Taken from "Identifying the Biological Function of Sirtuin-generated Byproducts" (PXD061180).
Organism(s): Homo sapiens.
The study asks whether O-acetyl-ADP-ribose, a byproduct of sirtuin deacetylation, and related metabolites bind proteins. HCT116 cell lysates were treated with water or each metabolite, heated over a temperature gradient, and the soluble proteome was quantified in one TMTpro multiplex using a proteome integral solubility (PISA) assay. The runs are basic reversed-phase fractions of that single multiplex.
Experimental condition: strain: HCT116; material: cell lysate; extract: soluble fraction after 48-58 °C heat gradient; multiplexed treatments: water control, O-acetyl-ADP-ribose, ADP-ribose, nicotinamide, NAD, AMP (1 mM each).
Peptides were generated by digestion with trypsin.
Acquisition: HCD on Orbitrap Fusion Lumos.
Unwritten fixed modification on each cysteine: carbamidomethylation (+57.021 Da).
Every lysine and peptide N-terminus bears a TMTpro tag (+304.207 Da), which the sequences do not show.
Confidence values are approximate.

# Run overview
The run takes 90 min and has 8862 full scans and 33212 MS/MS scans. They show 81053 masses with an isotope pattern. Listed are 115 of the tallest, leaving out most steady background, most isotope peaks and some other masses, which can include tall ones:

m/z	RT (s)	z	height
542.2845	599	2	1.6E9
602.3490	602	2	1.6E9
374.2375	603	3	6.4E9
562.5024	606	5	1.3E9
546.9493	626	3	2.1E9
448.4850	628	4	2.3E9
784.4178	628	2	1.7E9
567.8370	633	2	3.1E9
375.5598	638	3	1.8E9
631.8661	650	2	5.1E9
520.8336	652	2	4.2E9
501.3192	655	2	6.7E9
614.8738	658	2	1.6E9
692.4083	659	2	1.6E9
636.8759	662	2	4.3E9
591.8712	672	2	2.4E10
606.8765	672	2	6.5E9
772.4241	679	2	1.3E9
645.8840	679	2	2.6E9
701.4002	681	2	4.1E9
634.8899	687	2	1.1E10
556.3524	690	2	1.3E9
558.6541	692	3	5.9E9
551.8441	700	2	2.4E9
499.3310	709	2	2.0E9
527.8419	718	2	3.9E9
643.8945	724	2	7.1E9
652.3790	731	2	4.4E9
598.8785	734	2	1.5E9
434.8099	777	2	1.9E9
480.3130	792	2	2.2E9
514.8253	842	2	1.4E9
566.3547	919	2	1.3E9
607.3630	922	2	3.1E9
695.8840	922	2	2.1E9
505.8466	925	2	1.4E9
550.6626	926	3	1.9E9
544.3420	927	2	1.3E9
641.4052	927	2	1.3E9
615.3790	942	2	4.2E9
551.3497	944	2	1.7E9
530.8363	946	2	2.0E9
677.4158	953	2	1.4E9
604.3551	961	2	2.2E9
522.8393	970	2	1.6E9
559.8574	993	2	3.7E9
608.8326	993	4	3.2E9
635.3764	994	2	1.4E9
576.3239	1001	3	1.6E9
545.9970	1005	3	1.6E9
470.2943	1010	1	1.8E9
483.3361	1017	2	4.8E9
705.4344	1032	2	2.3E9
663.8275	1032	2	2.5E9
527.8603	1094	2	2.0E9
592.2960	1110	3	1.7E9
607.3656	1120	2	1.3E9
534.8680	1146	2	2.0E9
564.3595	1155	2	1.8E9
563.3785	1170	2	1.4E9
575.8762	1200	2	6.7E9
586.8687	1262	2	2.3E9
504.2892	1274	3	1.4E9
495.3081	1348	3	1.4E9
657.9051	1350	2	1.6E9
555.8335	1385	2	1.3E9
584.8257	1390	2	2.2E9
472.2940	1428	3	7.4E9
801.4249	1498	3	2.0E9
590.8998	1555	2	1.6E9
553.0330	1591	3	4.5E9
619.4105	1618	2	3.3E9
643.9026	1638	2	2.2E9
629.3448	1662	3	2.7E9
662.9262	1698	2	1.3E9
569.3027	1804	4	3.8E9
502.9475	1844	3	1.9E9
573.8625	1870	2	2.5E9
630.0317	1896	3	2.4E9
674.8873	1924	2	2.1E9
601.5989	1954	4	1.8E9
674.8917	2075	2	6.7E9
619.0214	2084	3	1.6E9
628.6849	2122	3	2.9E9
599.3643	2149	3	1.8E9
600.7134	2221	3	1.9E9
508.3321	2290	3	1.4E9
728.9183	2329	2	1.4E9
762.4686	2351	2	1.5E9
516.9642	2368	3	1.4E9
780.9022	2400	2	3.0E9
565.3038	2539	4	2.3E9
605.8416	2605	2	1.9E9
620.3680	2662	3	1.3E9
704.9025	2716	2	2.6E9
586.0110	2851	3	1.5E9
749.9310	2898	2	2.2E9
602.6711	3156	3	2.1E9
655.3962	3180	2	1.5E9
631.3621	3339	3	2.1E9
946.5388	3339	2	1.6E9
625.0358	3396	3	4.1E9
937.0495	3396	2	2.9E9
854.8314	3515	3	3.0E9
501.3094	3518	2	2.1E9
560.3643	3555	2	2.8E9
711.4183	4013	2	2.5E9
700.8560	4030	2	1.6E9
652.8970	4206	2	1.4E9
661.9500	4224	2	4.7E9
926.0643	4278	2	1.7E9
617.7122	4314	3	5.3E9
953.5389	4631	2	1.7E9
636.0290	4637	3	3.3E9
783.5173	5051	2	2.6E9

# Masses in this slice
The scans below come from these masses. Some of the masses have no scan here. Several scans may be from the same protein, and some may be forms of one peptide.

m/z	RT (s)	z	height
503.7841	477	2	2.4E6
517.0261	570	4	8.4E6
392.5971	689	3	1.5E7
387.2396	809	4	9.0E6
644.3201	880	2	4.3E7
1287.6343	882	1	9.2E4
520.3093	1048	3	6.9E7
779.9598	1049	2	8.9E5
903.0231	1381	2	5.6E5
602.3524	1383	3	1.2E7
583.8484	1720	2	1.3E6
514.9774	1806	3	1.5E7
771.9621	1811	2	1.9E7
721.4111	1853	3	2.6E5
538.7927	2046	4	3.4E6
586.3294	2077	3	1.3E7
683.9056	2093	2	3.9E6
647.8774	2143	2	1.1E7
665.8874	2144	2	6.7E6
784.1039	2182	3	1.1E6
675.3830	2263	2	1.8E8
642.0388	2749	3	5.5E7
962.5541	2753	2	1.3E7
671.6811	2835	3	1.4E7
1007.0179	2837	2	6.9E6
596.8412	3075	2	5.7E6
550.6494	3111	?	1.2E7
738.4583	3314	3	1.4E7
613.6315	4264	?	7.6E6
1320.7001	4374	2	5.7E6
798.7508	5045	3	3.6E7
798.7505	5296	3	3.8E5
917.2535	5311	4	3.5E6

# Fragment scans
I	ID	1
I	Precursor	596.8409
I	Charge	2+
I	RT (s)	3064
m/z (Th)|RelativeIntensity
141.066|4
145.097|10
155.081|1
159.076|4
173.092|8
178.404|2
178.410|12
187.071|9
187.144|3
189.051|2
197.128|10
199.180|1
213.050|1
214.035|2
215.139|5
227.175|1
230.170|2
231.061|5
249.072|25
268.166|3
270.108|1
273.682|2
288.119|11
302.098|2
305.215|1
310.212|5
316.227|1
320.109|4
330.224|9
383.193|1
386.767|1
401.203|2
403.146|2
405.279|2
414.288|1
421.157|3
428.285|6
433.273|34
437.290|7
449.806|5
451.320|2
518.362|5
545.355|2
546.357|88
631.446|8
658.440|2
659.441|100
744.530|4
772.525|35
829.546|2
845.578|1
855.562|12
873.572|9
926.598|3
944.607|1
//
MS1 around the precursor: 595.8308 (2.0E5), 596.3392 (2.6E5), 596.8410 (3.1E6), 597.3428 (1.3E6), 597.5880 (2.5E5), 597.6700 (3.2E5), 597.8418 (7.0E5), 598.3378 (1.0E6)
Match: QLLLTADD
How sure: confident, 99%
Lower-ranked matches: none found
Protein: Fructose-bisphosphate aldolase A (ALDOA, P04075)
Marked peaks:
TA-CO internal 145.097
TA-H2O internal 155.081
AD-CO internal 159.076
TA internal 173.092
AD internal 187.071
LT-CO internal 187.144
LT-H2O internal 197.128
LL-CO internal 199.180
LT internal 215.139
LL internal 227.175
y2-H2O 231.061
y2 249.072
TAD-H2O internal 270.108
TAD internal 288.119
y3-H2O 302.098
cleaved tag 305.215
y3 320.109
LTAD internal 401.203
y4-H2O 403.146
a1 405.279
y4 421.157
b1 433.273
a2 518.362
b2 546.357
a3 631.446
b3 659.441
a4 744.530
b4 772.525
a5 845.578
b5-H2O 855.562
b5 873.572
b6-H2O 926.598
b6 944.607

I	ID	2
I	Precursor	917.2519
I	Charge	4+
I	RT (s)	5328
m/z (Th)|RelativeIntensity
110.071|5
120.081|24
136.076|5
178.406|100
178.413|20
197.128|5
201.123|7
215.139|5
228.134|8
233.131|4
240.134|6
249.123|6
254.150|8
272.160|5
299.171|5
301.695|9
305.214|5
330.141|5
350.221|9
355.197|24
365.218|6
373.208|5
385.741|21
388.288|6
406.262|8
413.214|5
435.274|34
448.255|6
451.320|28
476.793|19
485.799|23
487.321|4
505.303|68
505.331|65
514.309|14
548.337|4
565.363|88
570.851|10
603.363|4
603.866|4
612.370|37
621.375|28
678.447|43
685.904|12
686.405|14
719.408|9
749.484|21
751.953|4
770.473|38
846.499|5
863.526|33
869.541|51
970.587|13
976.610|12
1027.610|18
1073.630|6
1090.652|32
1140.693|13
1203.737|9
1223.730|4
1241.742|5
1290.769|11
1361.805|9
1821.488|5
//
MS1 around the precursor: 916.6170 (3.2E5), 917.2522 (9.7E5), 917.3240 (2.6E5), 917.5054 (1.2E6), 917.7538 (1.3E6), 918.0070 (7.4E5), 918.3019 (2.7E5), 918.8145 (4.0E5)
Match: TVPPAVTGITFLSGGQSEEEASINLNAINK
How sure: confident, 99%
Lower-ranked matches: none found
Protein: Fructose-bisphosphate aldolase A (ALDOA, P04075)
Marked peaks:
immonium F 120.081
VP internal 197.128
VT internal 201.123
IT internal 215.139
IN internal 228.134
TF internal 249.123
AVT-H2O internal 254.150
AVT internal 272.160
LNA internal 299.171
cleaved tag 305.214
SGGQ internal 330.141
VPPA internal 365.218
TGIT internal 373.208
b1 406.262
NLNA internal 413.214
y1 451.320
b2-H2O 487.321
b2 505.331
y2-NH3 548.337
y2 565.363
y3 678.447
y4 749.484
b5 770.473
y5-NH3 846.499
y5 863.526
b6 869.541
b7 970.587
y6 976.610
b8 1027.610
y7-NH3 1073.630
y7 1090.652
b9 1140.693
y8 1203.737
b10-H2O 1223.730
b10 1241.742
y9 1290.769
y10 1361.805

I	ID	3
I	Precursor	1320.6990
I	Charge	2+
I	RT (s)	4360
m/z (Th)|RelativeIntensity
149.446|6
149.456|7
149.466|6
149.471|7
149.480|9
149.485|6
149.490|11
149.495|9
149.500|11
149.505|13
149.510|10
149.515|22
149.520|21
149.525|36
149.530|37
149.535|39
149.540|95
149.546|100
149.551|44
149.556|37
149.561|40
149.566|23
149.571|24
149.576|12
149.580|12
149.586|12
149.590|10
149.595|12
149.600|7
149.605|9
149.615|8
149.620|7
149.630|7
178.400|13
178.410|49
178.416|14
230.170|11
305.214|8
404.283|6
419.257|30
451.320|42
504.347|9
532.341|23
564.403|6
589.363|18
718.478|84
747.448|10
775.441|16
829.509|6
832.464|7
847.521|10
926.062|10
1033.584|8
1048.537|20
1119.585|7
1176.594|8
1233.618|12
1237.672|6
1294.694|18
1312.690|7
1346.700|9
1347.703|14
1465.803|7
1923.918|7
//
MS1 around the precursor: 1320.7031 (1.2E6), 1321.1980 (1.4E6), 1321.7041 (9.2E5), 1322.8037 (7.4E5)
Match: NIGWGTDQGIGGFGEEPGIK
How sure: confident, 99%
Lower-ranked matches: none found
Protein: Immediate early response 3-interacting protein 1 (IER3IP1, Q9Y5U9)
Marked peaks:
cleaved tag 305.214
b1 419.257
y1 451.320
a2 504.347
b2 532.341
y2 564.403
b3 589.363
y4 718.478
a4 747.448
b4 775.441
y5-H2O 829.509
b5 832.464
y5 847.521
y7 1033.584
b7 1048.537
b8 1176.594
b9 1233.618
y9 1237.672
y10 1294.694
b10 1346.700
b10 isotope 1347.703

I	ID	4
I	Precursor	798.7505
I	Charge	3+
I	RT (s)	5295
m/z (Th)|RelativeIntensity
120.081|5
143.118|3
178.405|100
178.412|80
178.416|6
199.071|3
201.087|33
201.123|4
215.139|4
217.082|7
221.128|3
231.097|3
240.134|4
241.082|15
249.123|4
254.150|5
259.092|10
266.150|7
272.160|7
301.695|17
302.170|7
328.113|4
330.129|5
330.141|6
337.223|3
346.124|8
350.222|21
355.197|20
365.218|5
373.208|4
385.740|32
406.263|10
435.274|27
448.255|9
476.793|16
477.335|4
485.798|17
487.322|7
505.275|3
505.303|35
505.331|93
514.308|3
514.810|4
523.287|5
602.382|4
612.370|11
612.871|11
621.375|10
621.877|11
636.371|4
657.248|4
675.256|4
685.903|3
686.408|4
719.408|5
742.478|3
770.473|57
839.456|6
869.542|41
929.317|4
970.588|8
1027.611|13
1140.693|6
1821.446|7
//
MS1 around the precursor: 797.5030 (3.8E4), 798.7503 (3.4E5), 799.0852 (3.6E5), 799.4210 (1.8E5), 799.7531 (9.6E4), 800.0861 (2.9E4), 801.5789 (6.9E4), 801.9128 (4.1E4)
Against scan 2, this peptide measures about 1271.75 Da lighter. Shared peaks include that scan's b1, b2, b5, b6, b7, b8 and b9.
Match: TVPPAVTGITFLSGGQSEEEA
How sure: fairly confident, 90%
Lower-ranked matches: none found
Protein: Fructose-bisphosphate aldolase A (ALDOA, P04075)
Marked peaks:
immonium F 120.081
y2-H2O 201.087
AVT-H2O internal 254.150
PPA internal 266.150
AVT internal 272.160
SEE-H2O internal 328.113
y3-H2O 330.129
SGGQ internal 330.141
SEE internal 346.124
VPPA internal 365.218
TGIT internal 373.208
b1 406.263
a2 477.335
b2-H2O 487.322
b2 505.331
PPAVTG internal 523.287
b3 602.382
a5 742.478
b5 770.473
b6 869.542
b7 970.588
b8 1027.611
b9 1140.693

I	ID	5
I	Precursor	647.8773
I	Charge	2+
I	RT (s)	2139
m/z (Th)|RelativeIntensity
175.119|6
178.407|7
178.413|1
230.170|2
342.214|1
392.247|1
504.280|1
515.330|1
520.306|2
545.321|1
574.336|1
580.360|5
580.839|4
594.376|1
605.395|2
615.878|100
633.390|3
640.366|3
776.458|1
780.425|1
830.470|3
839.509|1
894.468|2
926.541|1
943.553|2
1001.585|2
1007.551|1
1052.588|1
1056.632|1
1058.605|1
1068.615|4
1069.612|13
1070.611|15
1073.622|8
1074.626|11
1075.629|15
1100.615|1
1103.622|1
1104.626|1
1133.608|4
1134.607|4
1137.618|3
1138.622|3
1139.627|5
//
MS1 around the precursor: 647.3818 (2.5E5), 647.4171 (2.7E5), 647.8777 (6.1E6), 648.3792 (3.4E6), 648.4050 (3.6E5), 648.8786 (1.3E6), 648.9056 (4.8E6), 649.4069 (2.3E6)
Match: SQLM[+15.9949]NLIR
How sure: fairly confident, 90%
Lower-ranked matches: none found
Protein: Immediate early response 3-interacting protein 1 (IER3IP1, Q9Y5U9)
Marked peaks:
y1 175.119
b1 392.247
y4 515.330
b2 520.306
a3 605.395
parent-CH4SO++ 615.878
b3 633.390
b4 780.425
b5-CH4SO 830.470
y7-CH4SO 839.509
b5 894.468
b6-CH4SO 943.553
b6 1007.551
b7-CH4SO 1056.632

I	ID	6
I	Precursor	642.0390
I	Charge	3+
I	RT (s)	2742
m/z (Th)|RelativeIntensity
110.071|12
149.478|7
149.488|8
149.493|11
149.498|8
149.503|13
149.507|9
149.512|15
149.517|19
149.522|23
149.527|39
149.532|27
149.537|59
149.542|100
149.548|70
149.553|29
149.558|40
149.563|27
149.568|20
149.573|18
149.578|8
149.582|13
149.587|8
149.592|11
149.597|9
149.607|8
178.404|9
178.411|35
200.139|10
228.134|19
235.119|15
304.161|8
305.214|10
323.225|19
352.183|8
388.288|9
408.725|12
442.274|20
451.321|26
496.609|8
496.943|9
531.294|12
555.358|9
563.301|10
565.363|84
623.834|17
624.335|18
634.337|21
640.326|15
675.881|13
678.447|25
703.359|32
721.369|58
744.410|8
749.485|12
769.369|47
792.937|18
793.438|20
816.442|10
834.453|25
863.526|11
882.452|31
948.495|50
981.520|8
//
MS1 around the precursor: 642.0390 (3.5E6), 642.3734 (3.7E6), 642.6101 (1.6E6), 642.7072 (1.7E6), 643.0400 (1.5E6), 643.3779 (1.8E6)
Against scan 2, the neutral mass is about 1741.88 Da lighter. Shared peaks include that scan's y1, y2, y3, y4 and y5.
Match: EEASINLNAINK
How sure: confident, 99%
Lower-ranked matches: none found
Protein: Fructose-bisphosphate aldolase A (ALDOA, P04075)
Marked peaks:
cleaved tag 305.214
y1 451.321
b2 563.301
y2 565.363
b3 634.337
y3 678.447
b4-H2O 703.359
b4 721.369
y4 749.485
b5-H2O 816.442
b5 834.453
y5 863.526
b6 948.495

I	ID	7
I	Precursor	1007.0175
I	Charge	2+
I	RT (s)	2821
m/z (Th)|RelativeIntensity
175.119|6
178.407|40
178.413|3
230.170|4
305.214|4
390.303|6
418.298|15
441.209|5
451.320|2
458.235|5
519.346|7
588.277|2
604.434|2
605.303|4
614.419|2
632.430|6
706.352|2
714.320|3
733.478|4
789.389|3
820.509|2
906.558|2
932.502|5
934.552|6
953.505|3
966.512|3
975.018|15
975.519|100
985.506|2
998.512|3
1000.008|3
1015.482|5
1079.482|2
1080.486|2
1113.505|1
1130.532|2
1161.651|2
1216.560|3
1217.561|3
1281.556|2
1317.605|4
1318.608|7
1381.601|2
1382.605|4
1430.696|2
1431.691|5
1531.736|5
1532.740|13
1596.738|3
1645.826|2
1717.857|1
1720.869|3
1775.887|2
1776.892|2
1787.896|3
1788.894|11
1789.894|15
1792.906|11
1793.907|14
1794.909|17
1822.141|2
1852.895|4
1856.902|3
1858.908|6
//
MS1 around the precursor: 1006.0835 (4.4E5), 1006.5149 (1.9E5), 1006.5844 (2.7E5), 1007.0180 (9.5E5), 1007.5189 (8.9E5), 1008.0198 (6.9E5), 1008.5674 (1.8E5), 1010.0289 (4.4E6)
Match: LTITSNPEM[+15.9949]TFPGER
How sure: confident, 99%
Lower-ranked matches: none found
Protein: Protein unc-45 homolog A (UNC45A, Q9H3U1)
Marked peaks:
y1 175.119
cleaved tag 305.214
a1 390.303
b1 418.298
y4-NH3 441.209
y4 458.235
b2 519.346
y5-NH3 588.277
a3 604.434
y5 605.303
b3-H2O 614.419
b3 632.430
y6 706.352
b4 733.478
y7-CH4SO 789.389
b5 820.509
a6 906.558
b6 934.552
parent-CH4SO++ 975.018
parent-NH3++ 998.512
y9-CH4SO 1015.482
y9 1079.482
y9 isotope 1080.486
y11-CH4SO 1216.560
y11-CH4SO isotope 1217.561
y12-CH4SO 1317.605
y12 1381.601
y13-CH4SO 1430.696
y14-CH4SO 1531.736

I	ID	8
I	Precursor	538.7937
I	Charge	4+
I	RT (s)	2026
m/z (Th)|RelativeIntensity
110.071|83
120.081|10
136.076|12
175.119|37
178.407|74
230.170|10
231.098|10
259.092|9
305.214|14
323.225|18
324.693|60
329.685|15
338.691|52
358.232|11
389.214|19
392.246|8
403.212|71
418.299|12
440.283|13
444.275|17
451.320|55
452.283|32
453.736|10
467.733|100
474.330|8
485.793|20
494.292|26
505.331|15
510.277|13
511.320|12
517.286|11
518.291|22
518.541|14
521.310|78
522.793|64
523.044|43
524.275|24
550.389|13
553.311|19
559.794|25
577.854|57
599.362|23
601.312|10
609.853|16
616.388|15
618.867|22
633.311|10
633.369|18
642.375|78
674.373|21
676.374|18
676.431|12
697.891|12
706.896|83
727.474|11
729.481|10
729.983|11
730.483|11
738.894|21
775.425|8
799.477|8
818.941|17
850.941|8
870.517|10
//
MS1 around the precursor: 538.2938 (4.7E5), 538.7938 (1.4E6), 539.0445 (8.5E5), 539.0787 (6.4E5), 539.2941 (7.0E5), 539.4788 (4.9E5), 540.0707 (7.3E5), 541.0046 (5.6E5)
Match: FSHEEIAM[+15.9949]ATVTALRR
How sure: confident, 99%
Lower-ranked matches: none found
Protein: Fructose-bisphosphate aldolase A (ALDOA, P04075)
Marked peaks:
immonium H 110.071
immonium F 120.081
y1 175.119
EE-CO internal 231.098
EE internal 259.092
cleaved tag 305.214
b3-H2O++ 329.685
b3++ 338.691
y6++ 358.232
b4++ 403.212
y8++ 444.275
b1 452.283
b5++ 467.733
a2 511.320
y10-CH4SO++ 521.310
parent-CH4SO++++ 522.793
parent-CH4SO++++ isotope 523.044
b6++ 524.275
y10++ 553.311
b7++ 559.794
y11-CH4SO++ 577.854
y5-NH3 599.362
y11++ 609.853
y5 616.388
b8++ 633.311
y12-CH4SO++ 642.375
y12++ 674.373
b3 676.374
y13-CH4SO++ 706.896
y13++ 738.894
y7-NH3 799.477
y15-CH4SO++ 818.941
y15++ 850.941
y8-NH3 870.517

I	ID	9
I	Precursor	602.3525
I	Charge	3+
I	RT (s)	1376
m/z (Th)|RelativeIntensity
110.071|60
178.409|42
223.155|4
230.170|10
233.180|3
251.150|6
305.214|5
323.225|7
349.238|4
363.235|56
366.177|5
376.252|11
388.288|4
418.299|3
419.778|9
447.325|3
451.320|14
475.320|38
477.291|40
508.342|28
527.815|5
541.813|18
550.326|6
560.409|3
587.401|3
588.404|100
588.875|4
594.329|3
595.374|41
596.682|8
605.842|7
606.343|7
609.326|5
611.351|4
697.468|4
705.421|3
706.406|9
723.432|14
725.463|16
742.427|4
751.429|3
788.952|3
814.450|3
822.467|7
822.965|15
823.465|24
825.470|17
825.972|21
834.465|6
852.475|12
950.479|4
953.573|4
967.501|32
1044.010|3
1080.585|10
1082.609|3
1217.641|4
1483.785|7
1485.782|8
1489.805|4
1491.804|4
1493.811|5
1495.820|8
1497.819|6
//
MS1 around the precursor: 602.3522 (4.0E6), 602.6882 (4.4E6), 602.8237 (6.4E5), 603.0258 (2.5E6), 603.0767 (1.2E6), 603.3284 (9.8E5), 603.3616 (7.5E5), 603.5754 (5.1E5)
Match: AVIHIDEQSGK
How sure: confident, 99%
Lower-ranked matches: none found
Protein: DNA-directed RNA polymerase III subunit RPC1 (POLR3A, O14802)
Marked peaks:
immonium H 110.071
IH-CO internal 223.155
IH internal 251.150
cleaved tag 305.214
b4++ 363.235
HID internal 366.177
b1 376.252
b5++ 419.778
a2 447.325
y1 451.320
b2 475.320
b6++ 477.291
y2 508.342
b7++ 541.813
a3 560.409
b3 588.404
y3 595.374
parent-NH3+++ 596.682
b8++ 605.842
b8++ isotope 606.343
y8++ 609.326
a4 697.468
y4-H2O 705.421
y4-NH3 706.406
y4 723.432
b4 725.463
y5-H2O 834.465
y5 852.475
y6-NH3 950.479
b6 953.573
y6 967.501
y7 1080.585
b7 1082.609
y8 1217.641

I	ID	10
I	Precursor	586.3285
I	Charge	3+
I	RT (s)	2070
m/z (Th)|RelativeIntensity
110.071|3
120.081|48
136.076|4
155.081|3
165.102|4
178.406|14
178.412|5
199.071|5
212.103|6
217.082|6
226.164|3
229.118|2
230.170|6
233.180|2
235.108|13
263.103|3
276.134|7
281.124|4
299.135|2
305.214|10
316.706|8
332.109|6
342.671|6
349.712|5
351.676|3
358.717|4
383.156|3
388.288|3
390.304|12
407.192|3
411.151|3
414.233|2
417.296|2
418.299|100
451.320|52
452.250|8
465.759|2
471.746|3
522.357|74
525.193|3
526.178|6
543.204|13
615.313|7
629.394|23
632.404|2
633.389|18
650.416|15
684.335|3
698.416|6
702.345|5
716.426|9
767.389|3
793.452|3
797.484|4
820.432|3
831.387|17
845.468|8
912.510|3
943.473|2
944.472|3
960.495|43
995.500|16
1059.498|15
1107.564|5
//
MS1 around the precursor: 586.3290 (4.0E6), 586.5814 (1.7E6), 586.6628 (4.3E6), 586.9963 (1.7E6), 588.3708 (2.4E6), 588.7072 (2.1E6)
Match: LPNSEDFQAK
How sure: confident, 99%
Lower-ranked matches: none found
Protein: UV radiation resistance-associated gene protein (UVRAG, Q9P2Y5)
Marked peaks:
immonium F 120.081
SE-H2O internal 199.071
PN internal 212.103
SE internal 217.082
y1++ 226.164
DF-CO internal 235.108
DF internal 263.103
FQ internal 276.134
PNS-H2O internal 281.124
PNS internal 299.135
cleaved tag 305.214
SED internal 332.109
a1 390.304
b1 418.299
y1 451.320
y2 522.357
PNSED internal 543.204
b3 629.394
y3-H2O 632.404
y3-NH3 633.389
y3 650.416
b4-H2O 698.416
b4 716.426
y4 797.484
b5 845.468
y5 912.510
b6-NH3 943.473
b6 960.495
b7 1107.564

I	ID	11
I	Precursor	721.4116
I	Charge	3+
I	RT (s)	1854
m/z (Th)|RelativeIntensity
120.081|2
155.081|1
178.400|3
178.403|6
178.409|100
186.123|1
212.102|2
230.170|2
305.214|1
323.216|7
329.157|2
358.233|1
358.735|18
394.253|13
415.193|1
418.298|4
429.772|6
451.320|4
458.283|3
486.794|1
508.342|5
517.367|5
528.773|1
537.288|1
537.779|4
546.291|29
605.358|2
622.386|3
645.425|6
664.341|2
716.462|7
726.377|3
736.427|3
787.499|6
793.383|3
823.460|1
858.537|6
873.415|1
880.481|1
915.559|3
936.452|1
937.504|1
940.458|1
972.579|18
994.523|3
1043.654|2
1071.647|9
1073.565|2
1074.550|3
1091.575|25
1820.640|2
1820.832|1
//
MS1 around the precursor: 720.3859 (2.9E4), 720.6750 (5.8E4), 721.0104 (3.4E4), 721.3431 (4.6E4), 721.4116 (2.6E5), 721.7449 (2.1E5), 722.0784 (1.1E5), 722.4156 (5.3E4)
Match: IVQAAAGGVPGGGSNNGK
How sure: confident, 99%
Lower-ranked matches: none found
Protein: PDZ and LIM domain protein 7 (PDLIM7, Q9NR12)
Marked peaks:
PG internal 155.081
PGG internal 212.102
cleaved tag 305.214
b1 418.298
y1 451.320
y2 508.342
b2 517.367
y9-H2O++ 537.288
y9-NH3++ 537.779
y9++ 546.291
y3-NH3 605.358
y3 622.386
b3 645.425
b4 716.462
y4 736.427
b5 787.499
y5 823.460
b6 858.537
y6 880.481
b7 915.559
y7 937.504
b8 972.579
y8 994.523
a9 1043.654
b9 1071.647
y9-H2O 1073.565
y9-NH3 1074.550
y9 1091.575

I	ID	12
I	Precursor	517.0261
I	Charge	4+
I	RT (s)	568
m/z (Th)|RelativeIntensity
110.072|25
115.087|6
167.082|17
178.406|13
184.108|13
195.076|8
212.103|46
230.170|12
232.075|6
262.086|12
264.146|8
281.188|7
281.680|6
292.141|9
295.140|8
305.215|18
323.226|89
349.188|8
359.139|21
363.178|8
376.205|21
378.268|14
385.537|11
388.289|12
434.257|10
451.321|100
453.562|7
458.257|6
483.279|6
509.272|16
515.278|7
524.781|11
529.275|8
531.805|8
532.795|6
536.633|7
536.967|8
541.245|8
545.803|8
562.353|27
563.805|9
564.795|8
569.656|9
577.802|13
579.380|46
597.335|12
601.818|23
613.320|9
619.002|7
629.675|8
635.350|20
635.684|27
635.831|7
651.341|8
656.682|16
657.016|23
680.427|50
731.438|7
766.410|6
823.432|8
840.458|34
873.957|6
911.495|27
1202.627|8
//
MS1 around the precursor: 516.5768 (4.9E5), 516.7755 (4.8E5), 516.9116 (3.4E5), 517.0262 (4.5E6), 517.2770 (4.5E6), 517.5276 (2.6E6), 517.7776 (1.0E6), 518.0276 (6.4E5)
Match: PNM[+15.9949]VTPGHACTQK
How sure: confident, 98%
Lower-ranked matches: none found
Protein: Fructose-bisphosphate aldolase A (ALDOA, P04075)
Marked peaks:
immonium H 110.072
y2-NH3++ 281.680
PGH internal 292.141
cleaved tag 305.215
PGHA internal 363.178
y1 451.321
y6++ 524.781
y2-NH3 562.353
b8++ 577.802
y2 579.380
y8++ 601.818
b9++ 613.320
a3 635.350
y3 680.427
y4-NH3 823.432
y4 840.458
y5 911.495
y8 1202.627

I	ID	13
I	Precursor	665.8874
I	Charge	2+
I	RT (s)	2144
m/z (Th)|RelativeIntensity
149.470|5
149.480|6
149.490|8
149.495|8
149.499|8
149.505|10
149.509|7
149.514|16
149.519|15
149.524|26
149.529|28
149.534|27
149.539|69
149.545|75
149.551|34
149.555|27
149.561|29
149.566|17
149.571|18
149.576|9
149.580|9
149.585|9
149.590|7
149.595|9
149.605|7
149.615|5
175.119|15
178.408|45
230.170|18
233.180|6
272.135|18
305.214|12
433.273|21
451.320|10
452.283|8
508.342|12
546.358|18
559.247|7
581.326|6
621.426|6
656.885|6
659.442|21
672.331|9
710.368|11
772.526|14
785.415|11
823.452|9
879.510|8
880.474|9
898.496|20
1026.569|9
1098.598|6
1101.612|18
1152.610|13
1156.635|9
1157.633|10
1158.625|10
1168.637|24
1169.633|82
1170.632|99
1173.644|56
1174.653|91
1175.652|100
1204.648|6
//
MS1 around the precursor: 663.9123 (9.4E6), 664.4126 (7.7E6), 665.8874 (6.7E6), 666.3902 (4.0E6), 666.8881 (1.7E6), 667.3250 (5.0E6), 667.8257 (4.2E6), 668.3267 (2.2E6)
Match: QLLLTADD[-18.0106]R
How sure: doubtful, 35%
Lower-ranked matches: none found
Protein: Fructose-bisphosphate aldolase A (ALDOA, P04075), if the peptide is right
Marked peaks:
y1 175.119
y2 272.135
cleaved tag 305.214
b1 433.273
b2 546.358
y5 559.247
parent-H2O++ 656.885
b3 659.442
y6 672.331
b4 772.526
y7 785.415
y8 898.496

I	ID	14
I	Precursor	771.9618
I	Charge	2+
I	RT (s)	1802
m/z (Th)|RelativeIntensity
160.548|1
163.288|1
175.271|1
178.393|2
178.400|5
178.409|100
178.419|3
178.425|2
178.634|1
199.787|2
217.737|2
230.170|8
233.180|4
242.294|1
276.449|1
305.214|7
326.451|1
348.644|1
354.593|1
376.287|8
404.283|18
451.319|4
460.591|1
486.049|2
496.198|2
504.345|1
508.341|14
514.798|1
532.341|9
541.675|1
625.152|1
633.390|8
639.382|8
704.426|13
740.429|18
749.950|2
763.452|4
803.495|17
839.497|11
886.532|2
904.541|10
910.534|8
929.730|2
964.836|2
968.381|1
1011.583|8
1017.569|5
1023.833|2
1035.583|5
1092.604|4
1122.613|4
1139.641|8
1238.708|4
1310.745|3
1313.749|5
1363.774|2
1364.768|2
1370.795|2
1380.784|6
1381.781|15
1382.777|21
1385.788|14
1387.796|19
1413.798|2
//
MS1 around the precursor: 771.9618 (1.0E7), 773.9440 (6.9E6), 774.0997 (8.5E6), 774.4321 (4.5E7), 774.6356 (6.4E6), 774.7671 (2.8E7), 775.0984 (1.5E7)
Match: VQTAVTMGK
How sure: confident, 99%
Lower-ranked matches: none found
Protein: Charged multivesicular body protein 1b (CHMP1B, Q7LBR1)
Marked peaks:
cleaved tag 305.214
a1 376.287
b1 404.283
y1 451.319
a2 504.345
y2 508.341
b2 532.341
b3 633.390
y3 639.382
b4 704.426
y4 740.429
parent-NH3++ 763.452
b5 803.495
y5 839.497
b6-H2O 886.532
b6 904.541
y6 910.534
y7 1011.583
b7-H2O 1017.569
b7 1035.583
b8 1092.604
y8-NH3 1122.613
y8 1139.641

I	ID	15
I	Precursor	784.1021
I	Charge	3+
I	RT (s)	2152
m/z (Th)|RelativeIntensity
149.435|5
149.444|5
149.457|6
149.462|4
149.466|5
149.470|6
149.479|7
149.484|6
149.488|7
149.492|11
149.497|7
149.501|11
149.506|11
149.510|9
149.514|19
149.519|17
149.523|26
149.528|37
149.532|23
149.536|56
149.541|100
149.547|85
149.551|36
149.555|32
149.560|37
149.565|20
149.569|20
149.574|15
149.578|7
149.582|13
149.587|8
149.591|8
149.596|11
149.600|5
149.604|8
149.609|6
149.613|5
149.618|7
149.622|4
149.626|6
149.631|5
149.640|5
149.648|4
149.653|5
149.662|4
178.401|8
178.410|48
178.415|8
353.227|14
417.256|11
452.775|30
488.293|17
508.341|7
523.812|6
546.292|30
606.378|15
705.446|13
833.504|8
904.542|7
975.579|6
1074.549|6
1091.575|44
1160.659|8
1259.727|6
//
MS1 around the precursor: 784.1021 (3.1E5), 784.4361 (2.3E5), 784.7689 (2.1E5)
Against scan 11, the neutral mass is about 188.07 Da heavier. The peaks in common include scan 11's y2, y9 and y9++. Shifted by that mass: scan 11's b1 to 606.378 (b3 here), b2 to 705.446 (b4 here), b3 to 833.504 (b5 here), b4 to 904.542 (b6 here), b5 to 975.579 (b7 here).
Match: TSIVQAAAGGVPGGGSNNGK
How sure: fairly confident, 90%
Lower-ranked matches: none found
Protein: PDZ and LIM domain protein 7 (PDLIM7, Q9NR12)
Marked peaks:
y2 508.341
y9++ 546.292
b3 606.378
b4 705.446
b5 833.504
b6 904.542
b7 975.579
y9-NH3 1074.549
y9 1091.575
b10 1160.659
b11 1259.727

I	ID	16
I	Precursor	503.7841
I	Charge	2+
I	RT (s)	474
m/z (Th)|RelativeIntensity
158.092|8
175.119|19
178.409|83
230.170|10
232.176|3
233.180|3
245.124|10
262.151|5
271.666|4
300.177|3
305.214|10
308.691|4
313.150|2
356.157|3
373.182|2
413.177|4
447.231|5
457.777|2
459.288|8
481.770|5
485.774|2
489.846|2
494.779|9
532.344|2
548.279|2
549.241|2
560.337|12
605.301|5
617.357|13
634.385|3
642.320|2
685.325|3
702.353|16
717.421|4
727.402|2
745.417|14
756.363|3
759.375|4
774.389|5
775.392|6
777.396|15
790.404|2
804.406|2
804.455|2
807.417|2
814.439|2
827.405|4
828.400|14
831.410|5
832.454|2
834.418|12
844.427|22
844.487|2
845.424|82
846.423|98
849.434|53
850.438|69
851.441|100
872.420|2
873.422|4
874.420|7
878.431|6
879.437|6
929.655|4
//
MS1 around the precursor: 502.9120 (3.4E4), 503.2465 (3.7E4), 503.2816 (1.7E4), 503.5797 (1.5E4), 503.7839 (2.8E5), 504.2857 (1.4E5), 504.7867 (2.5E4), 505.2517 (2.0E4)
Match: PGTGQSR
How sure: fairly confident, 90%
Lower-ranked matches: none found
Protein: PDZ and LIM domain protein 7 (PDLIM7, Q9NR12)
Marked peaks:
y1-NH3 158.092
y1 175.119
y2-NH3 245.124
y2 262.151
cleaved tag 305.214
y3-NH3 373.182
y4 447.231
b2 459.288
parent-H2O++ 494.779
a3 532.344
y5 548.279
b3 560.337
y6 605.301
b4 617.357
a5 717.421
b5-H2O 727.402
b5 745.417
a6 804.455
b6-H2O 814.439
b6 832.454

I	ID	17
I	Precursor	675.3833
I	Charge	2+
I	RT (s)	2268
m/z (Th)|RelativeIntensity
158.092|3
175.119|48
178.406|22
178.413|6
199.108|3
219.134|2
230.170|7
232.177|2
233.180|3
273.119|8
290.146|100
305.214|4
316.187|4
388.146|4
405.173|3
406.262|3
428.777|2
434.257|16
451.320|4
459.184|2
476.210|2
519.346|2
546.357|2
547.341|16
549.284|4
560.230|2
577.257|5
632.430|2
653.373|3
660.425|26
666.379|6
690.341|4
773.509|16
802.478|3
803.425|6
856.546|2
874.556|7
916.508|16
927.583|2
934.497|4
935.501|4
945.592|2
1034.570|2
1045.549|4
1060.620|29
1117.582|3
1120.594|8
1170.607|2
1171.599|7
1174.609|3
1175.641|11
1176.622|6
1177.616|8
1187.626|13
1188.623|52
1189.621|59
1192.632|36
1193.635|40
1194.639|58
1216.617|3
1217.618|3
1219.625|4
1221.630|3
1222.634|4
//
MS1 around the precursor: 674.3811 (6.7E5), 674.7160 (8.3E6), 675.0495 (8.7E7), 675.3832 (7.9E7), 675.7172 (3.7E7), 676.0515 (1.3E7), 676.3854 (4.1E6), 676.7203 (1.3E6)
Match: Q[+0.9840]LLLTADDR
How sure: confident, 99%
Lower-ranked matches: none found
Protein: Fructose-bisphosphate aldolase A (ALDOA, P04075)
Marked peaks:
y1-NH3 158.092
y1 175.119
y2-NH3 273.119
y2 290.146
cleaved tag 305.214
y3-NH3 388.146
y3 405.173
a1 406.262
b1 434.257
y4-NH3 459.184
y4 476.210
a2 519.346
b2 547.341
y5-NH3 560.230
y5 577.257
a3 632.430
b3 660.425
parent-H2O++ 666.379
y6 690.341
b4 773.509
y7 803.425
b5-H2O 856.546
b5 874.556
y8 916.508
b6-H2O 927.583
b6 945.592
b7 1060.620
b8 1175.641

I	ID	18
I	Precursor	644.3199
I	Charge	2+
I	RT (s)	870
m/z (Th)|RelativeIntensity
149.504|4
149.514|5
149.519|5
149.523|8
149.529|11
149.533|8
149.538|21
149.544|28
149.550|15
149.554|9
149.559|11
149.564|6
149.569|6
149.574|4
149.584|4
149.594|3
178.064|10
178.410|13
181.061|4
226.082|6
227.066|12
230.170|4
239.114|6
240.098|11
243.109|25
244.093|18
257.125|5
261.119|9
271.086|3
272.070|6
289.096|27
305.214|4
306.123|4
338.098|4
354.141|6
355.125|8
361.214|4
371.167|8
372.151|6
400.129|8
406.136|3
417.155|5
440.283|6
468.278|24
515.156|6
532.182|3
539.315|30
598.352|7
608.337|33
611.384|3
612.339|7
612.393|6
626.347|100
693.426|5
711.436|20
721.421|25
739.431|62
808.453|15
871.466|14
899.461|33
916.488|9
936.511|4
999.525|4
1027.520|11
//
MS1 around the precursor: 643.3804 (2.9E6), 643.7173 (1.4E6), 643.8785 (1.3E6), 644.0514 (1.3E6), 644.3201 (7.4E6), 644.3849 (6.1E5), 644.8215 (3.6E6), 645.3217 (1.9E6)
Match: YASICQQN
How sure: confident, 99%
Lower-ranked matches: none found
Protein: Fructose-bisphosphate aldolase A (ALDOA, P04075) (or a close relative)
Marked peaks:
y2-H2O 243.109
y2-NH3 244.093
QQ internal 257.125
y2 261.119
CQ internal 289.096
cleaved tag 305.214
y3-H2O 371.167
y3-NH3 372.151
CQQ internal 417.155
a1 440.283
b1 468.278
y4-NH3 532.182
b2 539.315
a3 598.352
b3-H2O 608.337
b3 626.347
a4 711.436
b4-H2O 721.421
b4 739.431
a5 871.466
b5 899.461
a6 999.525
b6 1027.520

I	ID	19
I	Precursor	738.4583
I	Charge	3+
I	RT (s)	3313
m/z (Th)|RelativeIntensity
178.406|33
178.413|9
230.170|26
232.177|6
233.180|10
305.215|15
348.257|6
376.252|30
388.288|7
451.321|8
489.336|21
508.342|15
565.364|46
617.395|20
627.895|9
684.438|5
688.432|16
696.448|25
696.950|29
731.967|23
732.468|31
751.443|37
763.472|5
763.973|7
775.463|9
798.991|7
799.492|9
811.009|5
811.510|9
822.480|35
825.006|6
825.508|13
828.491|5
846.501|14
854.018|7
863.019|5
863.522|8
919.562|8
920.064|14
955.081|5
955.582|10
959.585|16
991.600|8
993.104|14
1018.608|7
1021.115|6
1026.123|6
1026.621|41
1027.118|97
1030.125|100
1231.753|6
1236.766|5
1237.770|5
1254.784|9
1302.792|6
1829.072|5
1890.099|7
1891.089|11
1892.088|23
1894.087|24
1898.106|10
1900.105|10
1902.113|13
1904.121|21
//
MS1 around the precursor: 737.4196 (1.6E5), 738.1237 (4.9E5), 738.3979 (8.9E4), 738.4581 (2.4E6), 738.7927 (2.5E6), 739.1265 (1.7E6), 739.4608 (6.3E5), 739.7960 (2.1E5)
Match: ALQASALKAWGGK
How sure: confident, 99%
Lower-ranked matches: none found
Protein: Fructose-bisphosphate aldolase A (ALDOA, P04075)
Marked peaks:
cleaved tag 305.215
a1 348.257
b1 376.252
y1 451.321
b2 489.336
y2 508.342
y3 565.364
b3 617.395
y6++ 627.895
y7++ 684.438
b4 688.432
b8++ 696.448
b8++ isotope 696.950
b9++ 731.967
b9++ isotope 732.468
y4 751.443
y9++ 763.472
y9++ isotope 763.973
b5 775.463
y10++ 798.991
y10++ isotope 799.492
y5 822.480
b10++ 825.006
b6-H2O 828.491
b6 846.501
y11-H2O++ 854.018
y11++ 863.019
y11++ isotope 863.522
y12++ 919.562
y12++ isotope 920.064
b7 959.585
y6 1254.784

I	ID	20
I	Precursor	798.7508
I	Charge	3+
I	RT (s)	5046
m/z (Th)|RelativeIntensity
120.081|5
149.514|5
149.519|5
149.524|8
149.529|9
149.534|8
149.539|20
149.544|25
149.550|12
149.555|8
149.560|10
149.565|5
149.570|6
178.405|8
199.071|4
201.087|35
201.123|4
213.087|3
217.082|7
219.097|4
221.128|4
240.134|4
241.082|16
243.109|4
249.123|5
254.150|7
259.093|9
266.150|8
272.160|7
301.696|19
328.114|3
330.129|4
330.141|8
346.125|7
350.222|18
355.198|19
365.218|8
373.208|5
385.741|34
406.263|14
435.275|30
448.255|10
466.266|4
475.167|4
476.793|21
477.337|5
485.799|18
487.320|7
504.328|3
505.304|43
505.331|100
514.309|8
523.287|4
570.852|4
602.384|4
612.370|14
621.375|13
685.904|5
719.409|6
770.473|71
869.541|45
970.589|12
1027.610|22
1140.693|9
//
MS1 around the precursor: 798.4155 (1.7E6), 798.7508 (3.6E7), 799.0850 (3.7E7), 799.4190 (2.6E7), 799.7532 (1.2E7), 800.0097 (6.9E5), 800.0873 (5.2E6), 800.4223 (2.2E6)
Same precursor as scan 4, but 4 min earlier. Recurring here: scan 4's b1, b2, b3, b5, b6, b7, b8 and b9.
Match: TVPPAVTGITFLSGGQSEEEA
How sure: fairly confident, 90%
Lower-ranked matches: none found
Protein: Fructose-bisphosphate aldolase A (ALDOA, P04075)
Marked peaks:
immonium F 120.081
y2-H2O 201.087
y2 219.097
GGQ internal 243.109
AVT-H2O internal 254.150
PPA internal 266.150
AVT internal 272.160
SEE-H2O internal 328.114
y3-H2O 330.129
SGGQ internal 330.141
SEE internal 346.125
VPPA internal 365.218
TGIT internal 373.208
b1 406.263
PPAVT internal 466.266
SEEE internal 475.167
a2 477.337
b2-H2O 487.320
b2 505.331
PPAVTG internal 523.287
b3 602.384
b5 770.473
b6 869.541
b7 970.589
b8 1027.610
b9 1140.693

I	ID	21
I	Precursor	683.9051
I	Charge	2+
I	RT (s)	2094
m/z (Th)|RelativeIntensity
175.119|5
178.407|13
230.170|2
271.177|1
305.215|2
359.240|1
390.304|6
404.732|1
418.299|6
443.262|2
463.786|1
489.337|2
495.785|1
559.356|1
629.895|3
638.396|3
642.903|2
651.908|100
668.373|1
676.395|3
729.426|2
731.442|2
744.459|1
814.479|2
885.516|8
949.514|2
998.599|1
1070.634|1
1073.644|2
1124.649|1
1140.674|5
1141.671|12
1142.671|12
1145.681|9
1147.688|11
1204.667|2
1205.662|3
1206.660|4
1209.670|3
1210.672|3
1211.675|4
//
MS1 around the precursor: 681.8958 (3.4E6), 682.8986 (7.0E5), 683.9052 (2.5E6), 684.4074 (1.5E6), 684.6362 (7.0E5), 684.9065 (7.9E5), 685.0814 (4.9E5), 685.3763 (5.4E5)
Match: IAM[+15.9949]ATVTALR
How sure: fairly confident, 85%
Lower-ranked matches: none found
Protein: Fructose-bisphosphate aldolase A (ALDOA, P04075) (or a close relative)
Marked peaks:
y1 175.119
y2-NH3 271.177
cleaved tag 305.215
y3 359.240
a1 390.304
b1 418.299
y4-NH3 443.262
b2 489.337
y5 559.356
parent-CH4SO++ 651.908
y7 731.442
b5-CH4SO 744.459
y8-CH4SO 814.479
y9-CH4SO 885.516
y9 949.514

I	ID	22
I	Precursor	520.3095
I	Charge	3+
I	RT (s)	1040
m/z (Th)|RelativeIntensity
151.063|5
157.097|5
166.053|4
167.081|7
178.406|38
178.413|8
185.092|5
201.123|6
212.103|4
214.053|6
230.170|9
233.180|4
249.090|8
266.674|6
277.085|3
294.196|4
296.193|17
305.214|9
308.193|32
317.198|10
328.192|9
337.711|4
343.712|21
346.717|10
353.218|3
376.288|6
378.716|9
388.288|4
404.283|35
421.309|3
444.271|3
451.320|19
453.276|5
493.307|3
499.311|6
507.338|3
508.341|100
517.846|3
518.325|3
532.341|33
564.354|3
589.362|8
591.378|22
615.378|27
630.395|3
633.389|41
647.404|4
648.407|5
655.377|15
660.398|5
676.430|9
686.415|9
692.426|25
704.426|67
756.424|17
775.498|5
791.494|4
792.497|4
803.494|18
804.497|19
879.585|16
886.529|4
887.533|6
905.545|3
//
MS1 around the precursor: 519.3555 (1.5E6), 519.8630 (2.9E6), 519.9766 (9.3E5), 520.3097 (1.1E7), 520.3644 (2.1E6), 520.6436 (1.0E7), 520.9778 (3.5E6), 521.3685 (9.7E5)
Compared with scan 14, this peptide measures about 16.00 Da heavier. The peaks in common include scan 14's b1, b2, b3, b4, b5, y1 and y2. Moved by the same mass: scan 14's y3 to 655.377, y4 to 756.424.
Match: VQTAVTM[+15.9949]GK
How sure: confident, 99%
Lower-ranked matches: none found
Protein: Charged multivesicular body protein 1b (CHMP1B, Q7LBR1)
Marked peaks:
VT internal 201.123
TM[+15.9949] internal 249.090
y3-CH4SO++ 296.193
cleaved tag 305.214
y3++ 328.192
y4-CH4SO++ 346.717
a1 376.288
y4++ 378.716
b1 404.283
y1 451.320
y2 508.341
b2 532.341
y3-CH4SO 591.378
b3-H2O 615.378
b3 633.389
y3 655.377
a4 676.430
b4-H2O 686.415
y4-CH4SO 692.426
b4 704.426
y4 756.424
a5 775.498
y5-CH4SO 791.494
b5 803.494
b6-H2O 886.529

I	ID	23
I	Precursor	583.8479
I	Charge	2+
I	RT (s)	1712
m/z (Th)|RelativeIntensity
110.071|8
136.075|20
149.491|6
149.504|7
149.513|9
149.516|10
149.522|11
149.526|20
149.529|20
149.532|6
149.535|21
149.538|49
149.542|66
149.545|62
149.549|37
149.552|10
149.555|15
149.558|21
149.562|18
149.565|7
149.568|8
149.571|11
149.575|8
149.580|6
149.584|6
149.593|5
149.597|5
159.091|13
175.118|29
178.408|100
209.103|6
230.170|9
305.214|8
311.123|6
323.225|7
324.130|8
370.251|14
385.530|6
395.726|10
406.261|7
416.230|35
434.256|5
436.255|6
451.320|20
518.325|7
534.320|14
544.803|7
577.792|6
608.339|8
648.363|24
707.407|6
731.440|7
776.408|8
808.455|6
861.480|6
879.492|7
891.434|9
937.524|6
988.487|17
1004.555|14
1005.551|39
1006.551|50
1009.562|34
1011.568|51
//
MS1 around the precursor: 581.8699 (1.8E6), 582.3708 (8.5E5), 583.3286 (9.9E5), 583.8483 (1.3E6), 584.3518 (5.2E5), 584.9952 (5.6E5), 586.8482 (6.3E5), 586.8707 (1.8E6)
Match: MATVTALR
How sure: leaning, 80%
Lower-ranked matches: none found
Protein: Fructose-bisphosphate aldolase A (ALDOA, P04075) (or a close relative), if the peptide is right
Marked peaks:
y1 175.118
cleaved tag 305.214
b1 436.255
b3 608.339
b4 707.407
y7 731.440
b5 808.455
b6-H2O 861.480
b6 879.492

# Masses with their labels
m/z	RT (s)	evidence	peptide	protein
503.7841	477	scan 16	PGTGQSR	PDLIM7
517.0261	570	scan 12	PNM[+15.9949]VTPGHACTQK	ALDOA
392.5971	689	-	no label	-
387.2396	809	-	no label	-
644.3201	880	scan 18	YASICQQN	ALDOA (or a close relative)
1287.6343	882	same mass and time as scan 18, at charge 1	YASICQQN	ALDOA (or a close relative)
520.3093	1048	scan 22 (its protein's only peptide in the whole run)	VQTAVTM[+15.9949]GK	CHMP1B (rests on one peptide)
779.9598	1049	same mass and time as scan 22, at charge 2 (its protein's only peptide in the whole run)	VQTAVTM[+15.9949]GK	CHMP1B (rests on one peptide)
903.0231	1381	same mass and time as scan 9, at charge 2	AVIHIDEQSGK	POLR3A
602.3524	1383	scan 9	AVIHIDEQSGK	POLR3A
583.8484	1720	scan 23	MATVTALR (uncertain)	ALDOA (or a close relative), if the peptide is right
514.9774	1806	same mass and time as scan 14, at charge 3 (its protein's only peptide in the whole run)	VQTAVTMGK	CHMP1B (rests on one peptide)
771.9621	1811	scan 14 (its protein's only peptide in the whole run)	VQTAVTMGK	CHMP1B (rests on one peptide)
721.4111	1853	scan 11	IVQAAAGGVPGGGSNNGK	PDLIM7
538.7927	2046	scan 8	FSHEEIAM[+15.9949]ATVTALRR	ALDOA
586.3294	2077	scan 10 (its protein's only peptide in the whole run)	LPNSEDFQAK	UVRAG (rests on one peptide)
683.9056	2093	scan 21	IAM[+15.9949]ATVTALR	ALDOA (or a close relative)
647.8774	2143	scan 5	SQLM[+15.9949]NLIR	IER3IP1
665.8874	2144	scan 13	QLLLTADD[-18.0106]R (only a guess)	ALDOA, if the peptide is right
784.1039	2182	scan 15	TSIVQAAAGGVPGGGSNNGK	PDLIM7
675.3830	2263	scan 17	Q[+0.9840]LLLTADDR	ALDOA
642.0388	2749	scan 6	EEASINLNAINK	ALDOA
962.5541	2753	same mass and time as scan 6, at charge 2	EEASINLNAINK	ALDOA
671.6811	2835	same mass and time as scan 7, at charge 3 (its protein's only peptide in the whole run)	LTITSNPEM[+15.9949]TFPGER	UNC45A (rests on one peptide)
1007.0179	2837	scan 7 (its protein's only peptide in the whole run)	LTITSNPEM[+15.9949]TFPGER	UNC45A (rests on one peptide)
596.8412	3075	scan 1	QLLLTADD	ALDOA
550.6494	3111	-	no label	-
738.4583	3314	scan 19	ALQASALKAWGGK	ALDOA
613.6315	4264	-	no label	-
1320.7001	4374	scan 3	NIGWGTDQGIGGFGEEPGIK	IER3IP1
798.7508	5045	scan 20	TVPPAVTGITFLSGGQSEEEA	ALDOA
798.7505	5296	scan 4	TVPPAVTGITFLSGGQSEEEA	ALDOA
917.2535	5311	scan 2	TVPPAVTGITFLSGGQSEEEASINLNAINK	ALDOA

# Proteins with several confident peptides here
- Scans 1, 2, 4, 6, 8, 12, 17, 18, 19, 20 and 21: 10 peptides of Fructose-bisphosphate aldolase A (ALDOA, P04075). These scans cover residues 61-69, 174-181, 231-289 and 305-317 of its 364 residues. 2 of the peptides could also come from a close relative. Scans 13 and 23 may belong here too.
- Scans 3 and 5: 2 peptides of Immediate early response 3-interacting protein 1 (IER3IP1, Q9Y5U9). These scans cover residues 30-57 of its 82 residues.
- Scans 11, 15 and 16: 3 peptides of PDZ and LIM domain protein 7 (PDLIM7, Q9NR12). These scans cover residues 159-165 and 259-278 of its 457 residues.